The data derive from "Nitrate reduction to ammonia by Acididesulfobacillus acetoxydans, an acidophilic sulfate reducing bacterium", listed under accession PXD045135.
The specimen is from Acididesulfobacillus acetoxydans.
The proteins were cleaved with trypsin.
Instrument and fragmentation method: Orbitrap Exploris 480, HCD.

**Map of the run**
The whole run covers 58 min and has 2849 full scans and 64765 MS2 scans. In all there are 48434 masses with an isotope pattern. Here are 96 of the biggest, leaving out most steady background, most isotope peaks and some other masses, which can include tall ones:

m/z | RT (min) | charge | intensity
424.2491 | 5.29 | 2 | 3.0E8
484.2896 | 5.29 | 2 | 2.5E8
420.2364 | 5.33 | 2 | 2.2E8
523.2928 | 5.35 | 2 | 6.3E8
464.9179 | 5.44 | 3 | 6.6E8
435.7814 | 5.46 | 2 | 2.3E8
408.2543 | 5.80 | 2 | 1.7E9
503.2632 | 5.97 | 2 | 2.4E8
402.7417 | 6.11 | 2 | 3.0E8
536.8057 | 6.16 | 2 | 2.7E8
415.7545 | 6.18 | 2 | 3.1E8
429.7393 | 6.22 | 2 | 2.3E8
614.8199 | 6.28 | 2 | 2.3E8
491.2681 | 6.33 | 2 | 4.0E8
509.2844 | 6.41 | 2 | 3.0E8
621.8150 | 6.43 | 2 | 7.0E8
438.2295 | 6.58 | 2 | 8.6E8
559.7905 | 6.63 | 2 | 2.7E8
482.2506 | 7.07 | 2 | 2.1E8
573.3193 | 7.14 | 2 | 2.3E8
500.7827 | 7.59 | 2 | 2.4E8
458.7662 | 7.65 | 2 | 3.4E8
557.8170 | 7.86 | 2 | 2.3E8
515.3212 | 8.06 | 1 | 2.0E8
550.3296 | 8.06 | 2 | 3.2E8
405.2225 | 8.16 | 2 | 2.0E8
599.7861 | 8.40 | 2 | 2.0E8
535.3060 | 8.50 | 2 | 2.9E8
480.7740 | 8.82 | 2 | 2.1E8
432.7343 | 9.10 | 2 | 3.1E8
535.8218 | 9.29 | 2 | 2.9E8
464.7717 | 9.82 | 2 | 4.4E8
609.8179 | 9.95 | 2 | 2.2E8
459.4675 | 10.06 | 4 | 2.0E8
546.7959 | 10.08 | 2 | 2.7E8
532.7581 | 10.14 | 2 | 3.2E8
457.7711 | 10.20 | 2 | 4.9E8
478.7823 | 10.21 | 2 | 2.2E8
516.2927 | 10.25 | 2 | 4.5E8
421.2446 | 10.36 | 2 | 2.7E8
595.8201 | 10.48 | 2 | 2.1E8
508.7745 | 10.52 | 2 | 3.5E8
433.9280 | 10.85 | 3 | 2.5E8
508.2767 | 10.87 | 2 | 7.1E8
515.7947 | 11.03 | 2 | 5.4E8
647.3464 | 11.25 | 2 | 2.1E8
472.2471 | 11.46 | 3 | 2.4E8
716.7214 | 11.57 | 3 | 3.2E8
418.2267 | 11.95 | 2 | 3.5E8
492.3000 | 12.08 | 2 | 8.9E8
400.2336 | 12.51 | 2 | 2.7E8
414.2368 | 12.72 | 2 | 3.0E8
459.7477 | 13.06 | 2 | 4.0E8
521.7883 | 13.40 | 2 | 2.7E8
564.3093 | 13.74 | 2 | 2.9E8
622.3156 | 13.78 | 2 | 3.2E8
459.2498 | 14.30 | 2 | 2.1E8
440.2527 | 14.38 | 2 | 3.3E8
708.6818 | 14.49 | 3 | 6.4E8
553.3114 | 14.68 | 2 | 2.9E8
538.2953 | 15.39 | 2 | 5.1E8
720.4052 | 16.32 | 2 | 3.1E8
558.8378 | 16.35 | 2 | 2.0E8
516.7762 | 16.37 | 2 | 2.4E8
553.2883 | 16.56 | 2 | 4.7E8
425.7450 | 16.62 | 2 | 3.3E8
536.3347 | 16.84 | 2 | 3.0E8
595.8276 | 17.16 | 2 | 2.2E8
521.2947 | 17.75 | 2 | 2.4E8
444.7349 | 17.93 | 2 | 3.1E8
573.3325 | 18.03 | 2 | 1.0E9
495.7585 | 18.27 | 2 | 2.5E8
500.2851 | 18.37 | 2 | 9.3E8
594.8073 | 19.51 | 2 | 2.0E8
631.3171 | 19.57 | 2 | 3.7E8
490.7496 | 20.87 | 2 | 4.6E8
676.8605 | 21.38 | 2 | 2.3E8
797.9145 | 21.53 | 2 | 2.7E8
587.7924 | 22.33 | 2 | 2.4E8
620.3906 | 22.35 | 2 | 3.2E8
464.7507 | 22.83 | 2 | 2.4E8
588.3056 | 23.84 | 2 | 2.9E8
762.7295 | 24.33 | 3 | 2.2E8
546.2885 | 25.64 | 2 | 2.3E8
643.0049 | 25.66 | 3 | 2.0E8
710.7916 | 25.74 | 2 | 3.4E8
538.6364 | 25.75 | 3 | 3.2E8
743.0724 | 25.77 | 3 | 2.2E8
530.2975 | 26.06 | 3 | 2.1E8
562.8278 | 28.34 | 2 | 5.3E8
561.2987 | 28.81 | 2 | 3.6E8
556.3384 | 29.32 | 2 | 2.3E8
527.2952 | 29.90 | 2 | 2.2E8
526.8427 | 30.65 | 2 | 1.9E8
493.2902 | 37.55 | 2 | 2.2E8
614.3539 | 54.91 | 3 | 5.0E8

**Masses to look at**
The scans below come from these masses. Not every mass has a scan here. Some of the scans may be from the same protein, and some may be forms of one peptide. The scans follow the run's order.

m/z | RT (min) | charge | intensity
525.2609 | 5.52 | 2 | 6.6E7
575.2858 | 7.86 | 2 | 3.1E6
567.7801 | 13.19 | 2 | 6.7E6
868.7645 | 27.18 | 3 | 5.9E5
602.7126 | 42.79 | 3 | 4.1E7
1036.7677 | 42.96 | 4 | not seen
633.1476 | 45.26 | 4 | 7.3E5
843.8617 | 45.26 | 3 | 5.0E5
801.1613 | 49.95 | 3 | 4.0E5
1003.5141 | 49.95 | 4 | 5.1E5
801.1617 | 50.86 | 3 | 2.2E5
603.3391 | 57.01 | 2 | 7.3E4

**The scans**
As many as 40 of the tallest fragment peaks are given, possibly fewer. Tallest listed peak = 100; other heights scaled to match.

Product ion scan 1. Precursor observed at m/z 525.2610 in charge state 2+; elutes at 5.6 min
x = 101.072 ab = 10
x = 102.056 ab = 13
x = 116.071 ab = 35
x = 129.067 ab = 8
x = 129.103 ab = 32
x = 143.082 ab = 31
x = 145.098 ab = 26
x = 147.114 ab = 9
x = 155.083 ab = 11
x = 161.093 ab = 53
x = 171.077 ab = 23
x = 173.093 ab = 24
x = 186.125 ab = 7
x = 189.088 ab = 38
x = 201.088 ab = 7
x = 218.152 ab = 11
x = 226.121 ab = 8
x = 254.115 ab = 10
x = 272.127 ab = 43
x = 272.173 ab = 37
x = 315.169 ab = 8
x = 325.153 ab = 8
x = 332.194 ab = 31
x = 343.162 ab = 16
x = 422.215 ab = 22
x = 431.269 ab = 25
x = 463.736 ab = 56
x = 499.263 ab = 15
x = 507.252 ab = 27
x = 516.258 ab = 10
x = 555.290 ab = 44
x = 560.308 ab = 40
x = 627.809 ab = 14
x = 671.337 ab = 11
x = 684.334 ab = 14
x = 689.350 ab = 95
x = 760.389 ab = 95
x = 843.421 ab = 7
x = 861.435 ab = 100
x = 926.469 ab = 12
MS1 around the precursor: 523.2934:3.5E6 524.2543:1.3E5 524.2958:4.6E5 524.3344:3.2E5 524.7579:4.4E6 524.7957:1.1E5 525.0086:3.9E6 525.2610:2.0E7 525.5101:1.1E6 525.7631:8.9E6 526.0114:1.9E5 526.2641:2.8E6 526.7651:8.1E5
Peptide: STTAEEVNAK
Match probability: 0.99
Alternative assignments: nothing close
Assigned peaks: 861.435 is y8; 689.350 is y6; 760.389 is y7; 161.093 is a2; 272.127 is b3-H2O; 560.308 is y5; 189.088 is b2; 129.103 is y1-H2O; 332.194 is y3; 145.098 is int(TA-CO); 431.269 is y4; 173.093 is int(TA); 171.077 is b2-H2O; 422.215 is y8-H2O^2+; 343.162 is b4-H2O; 102.056 is immonium E; 671.337 is y6-H2O; 155.083 is int(TA-H2O); 218.152 is y2; 516.258 is prec-H2O^2+; 147.114 is y1; 315.169 is y3-NH3; 201.088 is int(AE); 843.421 is y8-H2O

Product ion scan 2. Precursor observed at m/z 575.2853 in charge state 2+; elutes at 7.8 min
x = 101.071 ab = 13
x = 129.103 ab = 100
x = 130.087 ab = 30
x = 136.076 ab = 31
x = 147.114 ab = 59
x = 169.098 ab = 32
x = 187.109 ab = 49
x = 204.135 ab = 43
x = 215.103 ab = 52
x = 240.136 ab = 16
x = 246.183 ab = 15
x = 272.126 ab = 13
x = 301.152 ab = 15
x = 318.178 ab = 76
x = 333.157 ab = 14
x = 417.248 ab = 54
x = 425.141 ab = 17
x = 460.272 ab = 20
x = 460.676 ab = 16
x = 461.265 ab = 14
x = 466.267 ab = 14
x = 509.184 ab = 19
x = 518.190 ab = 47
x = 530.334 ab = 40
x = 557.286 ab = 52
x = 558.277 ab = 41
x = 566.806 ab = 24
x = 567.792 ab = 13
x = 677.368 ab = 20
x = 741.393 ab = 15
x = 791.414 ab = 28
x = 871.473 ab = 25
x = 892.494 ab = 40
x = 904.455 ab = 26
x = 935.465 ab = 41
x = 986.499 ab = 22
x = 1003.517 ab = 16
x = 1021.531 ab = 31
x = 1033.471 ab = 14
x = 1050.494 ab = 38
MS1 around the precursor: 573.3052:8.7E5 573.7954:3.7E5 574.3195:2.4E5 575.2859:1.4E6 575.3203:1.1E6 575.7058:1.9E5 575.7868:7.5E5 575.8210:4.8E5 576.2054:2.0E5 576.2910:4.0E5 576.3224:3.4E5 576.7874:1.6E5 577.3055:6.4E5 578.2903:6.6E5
Peptide: VDGSNM(ox)IVNGK
Match probability: 0.99
Alternative assignments: nothing close
Assigned peaks: 129.103 is y1-H2O; 318.178 is y3; 147.114 is y1; 417.248 is y4; 215.103 is b2; 187.109 is a2; 204.135 is y2; 935.465 is y9; 530.334 is y5; 1050.494 is y10; 130.087 is y1-NH3; 791.414 is y7; 871.473 is y9-CH4SO; 986.499 is y10-CH4SO; 677.368 is y6; 301.152 is y3-NH3; 1033.471 is y10-NH3; 272.126 is b3

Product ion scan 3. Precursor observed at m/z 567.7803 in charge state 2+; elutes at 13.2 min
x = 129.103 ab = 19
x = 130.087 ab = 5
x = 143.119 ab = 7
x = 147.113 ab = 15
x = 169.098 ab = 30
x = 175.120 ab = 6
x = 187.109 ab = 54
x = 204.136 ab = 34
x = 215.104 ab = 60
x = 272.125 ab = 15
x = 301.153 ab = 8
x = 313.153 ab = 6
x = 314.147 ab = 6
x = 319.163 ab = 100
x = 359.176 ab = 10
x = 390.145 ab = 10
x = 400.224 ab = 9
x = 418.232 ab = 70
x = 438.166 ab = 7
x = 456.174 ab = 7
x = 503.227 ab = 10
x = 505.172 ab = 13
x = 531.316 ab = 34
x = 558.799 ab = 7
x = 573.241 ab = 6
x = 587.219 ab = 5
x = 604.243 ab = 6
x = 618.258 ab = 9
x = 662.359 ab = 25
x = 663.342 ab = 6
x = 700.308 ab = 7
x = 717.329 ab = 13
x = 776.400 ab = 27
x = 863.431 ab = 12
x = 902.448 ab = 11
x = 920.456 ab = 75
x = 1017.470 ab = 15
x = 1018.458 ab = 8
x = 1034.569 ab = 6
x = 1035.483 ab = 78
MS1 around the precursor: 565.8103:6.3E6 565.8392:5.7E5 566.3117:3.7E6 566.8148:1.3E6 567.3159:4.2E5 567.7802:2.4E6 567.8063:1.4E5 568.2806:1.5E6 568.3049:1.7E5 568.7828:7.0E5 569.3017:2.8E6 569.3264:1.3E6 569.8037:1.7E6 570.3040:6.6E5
Compared with scan 2, this peptide measures about 15.01 Da lighter. Recurring here: scan 2's b2, b3, y1 and y2. Shifted by that mass: that scan's y6 to 662.359, y7 to 776.400, y9 to 920.456, y10 to 1035.483.
Peptide: VDGSNMIVN(deam)GK
Match probability: 0.99
Alternative assignments: nothing close
Assigned peaks: 319.163 is y3; 1035.483 is y10; 920.456 is y9; 418.232 is y4; 215.104 is b2; 187.109 is a2; 531.316 is y5; 204.136 is y2; 776.400 is y7; 662.359 is y6; 129.103 is y1-H2O; 1017.470 is y10-H2O; 272.125 is b3; 147.113 is y1; 717.329 is b7; 863.431 is y8; 902.448 is y9-H2O; 359.176 is int(NMI); 390.145 is int(GSNM); 400.224 is y4-H2O; 1018.458 is y10-NH3; 301.153 is y3-H2O; 456.174 is b5-NH3; 604.243 is b6; 130.087 is y1-NH3; 587.219 is b6-NH3

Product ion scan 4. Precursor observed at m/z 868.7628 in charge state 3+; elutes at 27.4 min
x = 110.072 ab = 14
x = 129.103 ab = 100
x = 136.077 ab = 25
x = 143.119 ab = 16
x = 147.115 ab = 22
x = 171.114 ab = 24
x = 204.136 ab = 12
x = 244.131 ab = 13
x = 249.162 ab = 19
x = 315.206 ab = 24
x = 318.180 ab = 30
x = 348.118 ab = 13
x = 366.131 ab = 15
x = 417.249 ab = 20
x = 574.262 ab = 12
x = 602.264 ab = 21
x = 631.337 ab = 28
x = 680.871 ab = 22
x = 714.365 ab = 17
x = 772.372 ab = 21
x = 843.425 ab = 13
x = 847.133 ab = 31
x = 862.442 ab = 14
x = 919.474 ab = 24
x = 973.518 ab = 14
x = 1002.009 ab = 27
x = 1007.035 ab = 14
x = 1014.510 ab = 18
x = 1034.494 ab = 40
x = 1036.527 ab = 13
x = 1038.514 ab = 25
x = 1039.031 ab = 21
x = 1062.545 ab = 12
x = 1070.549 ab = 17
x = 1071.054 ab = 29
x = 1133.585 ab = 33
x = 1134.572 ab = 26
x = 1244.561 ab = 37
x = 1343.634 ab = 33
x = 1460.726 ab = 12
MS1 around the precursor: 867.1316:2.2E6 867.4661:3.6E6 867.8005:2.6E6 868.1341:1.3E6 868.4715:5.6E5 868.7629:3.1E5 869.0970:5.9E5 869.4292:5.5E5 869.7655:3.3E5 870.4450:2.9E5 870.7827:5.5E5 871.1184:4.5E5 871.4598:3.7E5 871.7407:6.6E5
Against scan 2, this peptide measures about 1454.71 Da heavier. Shared peaks include that scan's y1, y2, y3 and y4.
Peptide: YDSVHGILEDDVKVDGSNMIVNGK
Match probability: 0.99
Alternative assignments: nothing close
Assigned peaks: 129.103 is y1-H2O; 1034.494 is y10; 1244.561 is b11; 1133.585 is y11; 1343.634 is b12; 318.180 is y3; 1071.054 is y20^2+ iso1; 631.337 is y12^2+; 1002.009 is y19^2+; 136.077 is immonium Y; 171.114 is int(GI); 919.474 is y9; 680.871 is y13^2+; 147.115 is y1; 602.264 is b5; 772.372 is b7; 417.249 is y4; 1014.510 is b9; 1070.549 is y20^2+; 143.119 is int(GI-CO); 366.131 is b3; 862.442 is y8; 973.518 is y18^2+; 110.072 is immonium H; 348.118 is b3-H2O; 843.425 is b15^2+; 204.136 is y2; 574.262 is a5

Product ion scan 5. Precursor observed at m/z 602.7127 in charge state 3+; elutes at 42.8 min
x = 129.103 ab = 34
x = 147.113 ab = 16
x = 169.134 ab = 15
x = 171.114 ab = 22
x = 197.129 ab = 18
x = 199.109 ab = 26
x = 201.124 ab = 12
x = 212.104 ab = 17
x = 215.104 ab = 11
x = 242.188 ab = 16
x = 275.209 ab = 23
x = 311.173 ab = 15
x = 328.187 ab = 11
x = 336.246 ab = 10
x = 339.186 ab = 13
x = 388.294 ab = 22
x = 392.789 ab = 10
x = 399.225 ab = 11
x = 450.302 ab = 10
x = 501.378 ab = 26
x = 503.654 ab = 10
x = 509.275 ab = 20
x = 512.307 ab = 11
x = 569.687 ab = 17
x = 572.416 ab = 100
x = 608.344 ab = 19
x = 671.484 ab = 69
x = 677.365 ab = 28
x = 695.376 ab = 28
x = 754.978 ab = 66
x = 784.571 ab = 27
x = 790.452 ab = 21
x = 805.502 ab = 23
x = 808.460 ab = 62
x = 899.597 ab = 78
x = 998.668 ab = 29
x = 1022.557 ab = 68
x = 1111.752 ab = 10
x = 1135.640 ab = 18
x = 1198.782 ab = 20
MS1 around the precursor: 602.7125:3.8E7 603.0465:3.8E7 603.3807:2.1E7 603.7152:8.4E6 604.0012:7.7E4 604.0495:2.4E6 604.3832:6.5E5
Peptide: VPTPNVSLVDLVAILKK
Match probability: 0.95
Alternative assignments: nothing close
Assigned peaks: 572.416 is y5; 899.597 is y8; 671.484 is y6; 1022.557 is b10; 754.978 is y14^2+; 808.460 is b8; 129.103 is y1-H2O; 998.668 is y9; 695.376 is b7; 677.365 is b7-H2O; 784.571 is y7; 501.378 is y4; 199.109 is int(PT); 275.209 is y2; 805.502 is y15^2+; 388.294 is y3; 171.114 is int(VA); 790.452 is b8-H2O; 509.275 is b5; 1198.782 is y11; 608.344 is b6; 197.129 is b2; 1135.640 is b11; 569.687 is y16^3+; 212.104 is int(PN); 242.188 is int(LK); 147.113 is y1; 169.134 is a2; 311.173 is int(PNV); 201.124 is int(SL); 215.104 is int(VD); 328.187 is int(LVD); 399.225 is int(DLVA); 503.654 is y14^3+; 1111.752 is y10; 336.246 is y6^2+; 450.302 is y8^2+; 392.789 is y7^2+

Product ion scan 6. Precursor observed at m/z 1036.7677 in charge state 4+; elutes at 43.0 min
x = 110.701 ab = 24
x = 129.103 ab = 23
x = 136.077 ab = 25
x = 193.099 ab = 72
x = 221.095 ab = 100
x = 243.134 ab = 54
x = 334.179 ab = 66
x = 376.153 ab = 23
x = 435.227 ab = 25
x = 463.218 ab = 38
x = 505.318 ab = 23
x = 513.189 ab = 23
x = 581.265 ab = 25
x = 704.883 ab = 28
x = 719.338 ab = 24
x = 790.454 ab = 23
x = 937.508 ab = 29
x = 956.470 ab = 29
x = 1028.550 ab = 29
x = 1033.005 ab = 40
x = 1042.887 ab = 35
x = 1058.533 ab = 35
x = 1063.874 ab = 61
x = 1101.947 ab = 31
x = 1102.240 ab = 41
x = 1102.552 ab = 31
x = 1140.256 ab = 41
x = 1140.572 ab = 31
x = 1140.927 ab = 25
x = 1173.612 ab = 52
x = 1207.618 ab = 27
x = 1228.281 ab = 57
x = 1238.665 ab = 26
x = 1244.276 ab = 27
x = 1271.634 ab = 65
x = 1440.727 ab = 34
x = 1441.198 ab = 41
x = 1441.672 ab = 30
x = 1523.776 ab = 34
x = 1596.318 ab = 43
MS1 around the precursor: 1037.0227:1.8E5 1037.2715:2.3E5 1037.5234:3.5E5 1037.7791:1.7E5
Peptide: GYLEYTDLPLVSHDFNGNQASSIVDGLSTIM(ox)LGDKMVK
Match probability: 0.90
Alternative assignments: nothing close
Assigned peaks: 221.095 is b2; 193.099 is a2; 334.179 is b3; 1063.874 is y30^3+; 463.218 is b4; 1523.776 is y14; 1140.572 is y22^2+; 704.883 is y13^2+; 1238.665 is y11; 136.077 is immonium Y; 435.227 is a4; 129.103 is y1-H2O; 790.454 is y7; 505.318 is y4

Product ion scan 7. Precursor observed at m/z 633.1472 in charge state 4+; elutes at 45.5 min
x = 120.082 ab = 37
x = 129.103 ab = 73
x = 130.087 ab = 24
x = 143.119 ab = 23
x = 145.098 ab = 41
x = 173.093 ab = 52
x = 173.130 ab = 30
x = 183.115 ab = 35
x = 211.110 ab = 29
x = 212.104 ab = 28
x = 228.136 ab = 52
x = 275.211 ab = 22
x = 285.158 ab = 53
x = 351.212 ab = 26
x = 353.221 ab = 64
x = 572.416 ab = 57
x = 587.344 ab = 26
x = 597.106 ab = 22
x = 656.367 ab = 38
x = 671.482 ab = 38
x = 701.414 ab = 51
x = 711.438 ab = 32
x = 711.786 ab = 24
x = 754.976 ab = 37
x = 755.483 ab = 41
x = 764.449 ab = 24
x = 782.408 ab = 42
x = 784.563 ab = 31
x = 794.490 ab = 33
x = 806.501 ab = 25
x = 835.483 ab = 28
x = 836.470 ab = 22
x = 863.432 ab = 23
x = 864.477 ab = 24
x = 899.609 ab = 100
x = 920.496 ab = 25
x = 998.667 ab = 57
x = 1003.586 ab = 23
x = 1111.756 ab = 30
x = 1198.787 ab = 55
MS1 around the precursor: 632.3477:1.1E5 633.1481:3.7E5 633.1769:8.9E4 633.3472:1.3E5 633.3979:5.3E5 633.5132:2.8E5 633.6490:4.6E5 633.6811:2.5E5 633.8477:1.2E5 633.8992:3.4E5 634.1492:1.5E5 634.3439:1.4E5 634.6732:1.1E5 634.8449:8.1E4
Against scan 5, this peptide measures about 723.44 Da heavier. The peaks in common include scan 5's y5, y6, y7, y8, y9, y10, y11 and y14^2+.
Peptide: LNGLAVRVPTPNVSLVDLVAILKK
Match probability: 0.99
Alternative assignments: nothing close
Assigned peaks: 899.609 is y8; 129.103 is y1-H2O; 998.667 is y9; 572.416 is y5; 1198.787 is y11; 285.158 is b3; 228.136 is b2; 701.414 is b14-NH3^2+; 755.483 is y14^2+ iso1; 671.482 is y6; 754.976 is y14^2+; 711.438 is y20^3+; 784.563 is y7; 1111.756 is y10; 211.110 is b2-NH3; 212.104 is int(PN); 806.501 is b8-NH3; 130.087 is y1-NH3; 275.211 is y2

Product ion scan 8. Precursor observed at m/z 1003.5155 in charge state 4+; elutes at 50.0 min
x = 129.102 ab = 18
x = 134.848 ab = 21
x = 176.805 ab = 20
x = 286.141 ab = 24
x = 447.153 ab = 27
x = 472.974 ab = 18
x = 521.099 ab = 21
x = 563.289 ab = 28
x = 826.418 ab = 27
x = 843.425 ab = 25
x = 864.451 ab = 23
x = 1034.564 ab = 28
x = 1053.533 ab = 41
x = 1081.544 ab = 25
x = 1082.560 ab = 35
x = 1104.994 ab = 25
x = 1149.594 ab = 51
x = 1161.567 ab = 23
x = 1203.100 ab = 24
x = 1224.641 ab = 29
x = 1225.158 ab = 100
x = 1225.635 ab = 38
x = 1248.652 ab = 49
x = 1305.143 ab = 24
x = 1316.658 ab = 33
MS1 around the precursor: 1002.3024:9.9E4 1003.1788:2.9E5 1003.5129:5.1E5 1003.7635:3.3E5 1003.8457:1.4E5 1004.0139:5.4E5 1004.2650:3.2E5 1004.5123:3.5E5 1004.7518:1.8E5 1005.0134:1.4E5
Peptide: LKGYLEYTDLPLVSHDFNGNQASSIVDGLSTIMLGDK
Match probability: 0.60
Alternative assignments: nothing close
Assigned peaks: 1149.594 is y11; 1248.652 is y12; 1053.533 is b18^2+; 1316.658 is b24-H2O^2+; 1034.564 is y10; 563.289 is y5; 1203.100 is b21^2+; 286.141 is int(DGL); 864.451 is y8; 129.102 is y1-H2O

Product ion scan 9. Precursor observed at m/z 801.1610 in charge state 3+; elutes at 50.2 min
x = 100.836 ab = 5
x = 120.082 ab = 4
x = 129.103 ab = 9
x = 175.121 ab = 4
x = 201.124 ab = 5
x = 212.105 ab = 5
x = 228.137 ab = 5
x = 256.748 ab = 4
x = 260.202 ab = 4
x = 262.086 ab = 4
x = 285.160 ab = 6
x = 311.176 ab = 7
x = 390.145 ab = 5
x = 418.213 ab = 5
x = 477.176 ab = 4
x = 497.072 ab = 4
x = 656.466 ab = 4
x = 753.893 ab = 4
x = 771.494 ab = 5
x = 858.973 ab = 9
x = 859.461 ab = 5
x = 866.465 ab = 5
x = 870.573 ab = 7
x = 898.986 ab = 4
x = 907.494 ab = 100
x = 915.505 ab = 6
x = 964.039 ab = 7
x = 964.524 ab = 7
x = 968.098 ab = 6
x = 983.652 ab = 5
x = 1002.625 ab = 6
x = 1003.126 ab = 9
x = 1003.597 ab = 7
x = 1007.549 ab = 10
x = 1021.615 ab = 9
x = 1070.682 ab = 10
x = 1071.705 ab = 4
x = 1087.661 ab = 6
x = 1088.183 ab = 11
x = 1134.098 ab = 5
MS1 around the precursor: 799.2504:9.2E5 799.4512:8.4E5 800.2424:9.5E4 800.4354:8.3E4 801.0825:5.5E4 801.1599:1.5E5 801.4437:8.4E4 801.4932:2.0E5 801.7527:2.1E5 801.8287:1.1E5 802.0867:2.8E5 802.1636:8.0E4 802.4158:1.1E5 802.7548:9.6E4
Relative to scan 7, the neutral mass is about 128.10 Da lighter. The peaks in common include scan 7's b2 and b3. Shifted by that mass: that scan's y7 to 656.466 (y6 here), y8 to 771.494 (y7 here), y9 to 870.573 (y8 here), y10 to 983.652 (y9 here), y11 to 1070.682 (y10 here).
Peptide: LNGLAVRVPTPNVSLVDLVAILK
Match probability: 0.90
Alternative assignments: nothing close
Assigned peaks: 1070.682 is y10; 1003.126 is y19^2+ iso1; 129.103 is y1-H2O; 1021.615 is b10; 870.573 is y8; 1003.597 is b10-H2O; 1087.661 is y21^2+; 1002.625 is y19^2+; 285.160 is b3; 983.652 is y9; 228.137 is b2; 771.494 is y7; 260.202 is y2; 656.466 is y6

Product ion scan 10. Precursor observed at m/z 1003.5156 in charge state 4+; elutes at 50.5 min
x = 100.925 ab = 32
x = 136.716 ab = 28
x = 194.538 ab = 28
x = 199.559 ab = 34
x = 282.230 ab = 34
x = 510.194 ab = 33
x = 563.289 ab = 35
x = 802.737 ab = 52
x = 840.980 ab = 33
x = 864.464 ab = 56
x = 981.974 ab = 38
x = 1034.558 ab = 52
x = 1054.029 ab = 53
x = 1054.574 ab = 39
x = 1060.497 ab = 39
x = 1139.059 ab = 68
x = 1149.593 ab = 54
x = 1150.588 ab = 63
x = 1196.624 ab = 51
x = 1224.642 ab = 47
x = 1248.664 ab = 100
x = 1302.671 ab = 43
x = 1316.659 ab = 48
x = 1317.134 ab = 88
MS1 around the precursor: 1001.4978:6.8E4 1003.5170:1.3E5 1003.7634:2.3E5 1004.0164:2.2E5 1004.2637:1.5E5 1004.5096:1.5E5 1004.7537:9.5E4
Peptide: LKGYLEYTDLPLVSHDFNGNQASSIVDGLSTIMLGDK
Match probability: 0.60
Alternative assignments: nothing close
Assigned peaks: 1248.664 is y12; 1317.134 is b24-NH3^2+; 1139.059 is b20^2+; 1150.588 is y11 iso1; 864.464 is y8; 1149.593 is y11; 1034.558 is y10; 1196.624 is b10; 1316.659 is b24-H2O^2+; 563.289 is y5

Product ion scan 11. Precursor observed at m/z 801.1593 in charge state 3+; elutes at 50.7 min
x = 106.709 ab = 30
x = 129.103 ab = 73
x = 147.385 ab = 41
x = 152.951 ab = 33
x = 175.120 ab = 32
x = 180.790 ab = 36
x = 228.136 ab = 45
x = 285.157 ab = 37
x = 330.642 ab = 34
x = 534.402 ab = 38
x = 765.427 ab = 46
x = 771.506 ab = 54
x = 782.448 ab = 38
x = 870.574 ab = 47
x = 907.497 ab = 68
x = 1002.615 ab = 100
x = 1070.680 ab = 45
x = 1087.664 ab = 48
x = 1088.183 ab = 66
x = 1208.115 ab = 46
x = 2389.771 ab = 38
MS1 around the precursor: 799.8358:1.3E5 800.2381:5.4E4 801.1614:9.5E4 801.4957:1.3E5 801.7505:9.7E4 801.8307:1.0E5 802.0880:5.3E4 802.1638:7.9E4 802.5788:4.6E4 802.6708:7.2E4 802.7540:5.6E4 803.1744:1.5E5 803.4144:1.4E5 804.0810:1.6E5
Same precursor as scan 9. Recurring here: that scan's b2, b3, y7, y8, y10, y19^2+ and y21^2+.
Peptide: LNGLAVRVPTPNVSLVDLVAILK
Match probability: 0.90
Alternative assignments: nothing close
Assigned peaks: 1002.615 is y19^2+; 129.103 is y1-H2O; 771.506 is y7; 1087.664 is y21^2+; 870.574 is y8; 228.136 is b2; 1070.680 is y10; 285.157 is b3

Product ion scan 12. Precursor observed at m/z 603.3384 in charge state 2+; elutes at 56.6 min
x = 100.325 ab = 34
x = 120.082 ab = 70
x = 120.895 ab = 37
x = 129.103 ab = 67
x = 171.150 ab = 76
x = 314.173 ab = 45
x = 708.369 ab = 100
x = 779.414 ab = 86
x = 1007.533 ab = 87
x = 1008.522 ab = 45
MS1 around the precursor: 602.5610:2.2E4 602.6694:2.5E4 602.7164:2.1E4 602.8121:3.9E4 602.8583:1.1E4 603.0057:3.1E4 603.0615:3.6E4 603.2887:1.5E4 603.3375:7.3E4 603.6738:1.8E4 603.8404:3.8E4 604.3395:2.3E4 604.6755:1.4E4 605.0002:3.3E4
Peptide: VVDLAAYVAER
Match probability: 0.90
Alternative assignments: nothing close
Assigned peaks: 708.369 is y6; 1007.533 is y9; 779.414 is y7; 171.150 is a2; 314.173 is b3

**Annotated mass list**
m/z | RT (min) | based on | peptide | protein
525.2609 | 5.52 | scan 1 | STTAEEVNAK | Glyceraldehyde-3-phosphate dehydrogenase (A0A8S0X5T8)
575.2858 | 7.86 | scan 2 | VDGSNM(ox)IVNGK | Glyceraldehyde-3-phosphate dehydrogenase (A0A8S0X5T8)
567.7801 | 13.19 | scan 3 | VDGSNMIVN(deam)GK | Glyceraldehyde-3-phosphate dehydrogenase (A0A8S0X5T8)
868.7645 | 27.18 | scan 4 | YDSVHGILEDDVKVDGSNMIVNGK | Glyceraldehyde-3-phosphate dehydrogenase (A0A8S0X5T8)
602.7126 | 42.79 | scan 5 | VPTPNVSLVDLVAILKK | Glyceraldehyde-3-phosphate dehydrogenase (A0A8S0X5T8)
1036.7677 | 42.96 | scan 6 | GYLEYTDLPLVSHDFNGNQASSIVDGLSTIM(ox)LGDKMVK | Glyceraldehyde-3-phosphate dehydrogenase (A0A8S0X5T8)
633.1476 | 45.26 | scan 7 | LNGLAVRVPTPNVSLVDLVAILKK | Glyceraldehyde-3-phosphate dehydrogenase (A0A8S0X5T8)
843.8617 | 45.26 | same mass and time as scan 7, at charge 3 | LNGLAVRVPTPNVSLVDLVAILKK | Glyceraldehyde-3-phosphate dehydrogenase (A0A8S0X5T8)
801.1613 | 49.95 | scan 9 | LNGLAVRVPTPNVSLVDLVAILK | Glyceraldehyde-3-phosphate dehydrogenase (A0A8S0X5T8)
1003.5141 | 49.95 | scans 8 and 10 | LKGYLEYTDLPLVSHDFNGNQASSIVDGLSTIMLGDK (uncertain) | Glyceraldehyde-3-phosphate dehydrogenase (A0A8S0X5T8), if the peptide is right
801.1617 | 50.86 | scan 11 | LNGLAVRVPTPNVSLVDLVAILK | Glyceraldehyde-3-phosphate dehydrogenase (A0A8S0X5T8)
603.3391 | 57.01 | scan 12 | VVDLAAYVAER | Glyceraldehyde-3-phosphate dehydrogenase (A0A8S0X5T8)

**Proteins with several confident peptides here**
- Scans 1, 2, 3, 4, 5, 6, 7, 9, 11 and 12: 8 peptides of Glyceraldehyde-3-phosphate dehydrogenase (DEACI_2591, A0A8S0X5T8). These scans cover residues 48-71, 228-261, 272-309 and 324-334 of its 336 residues. Scans 8 and 10 may belong here too.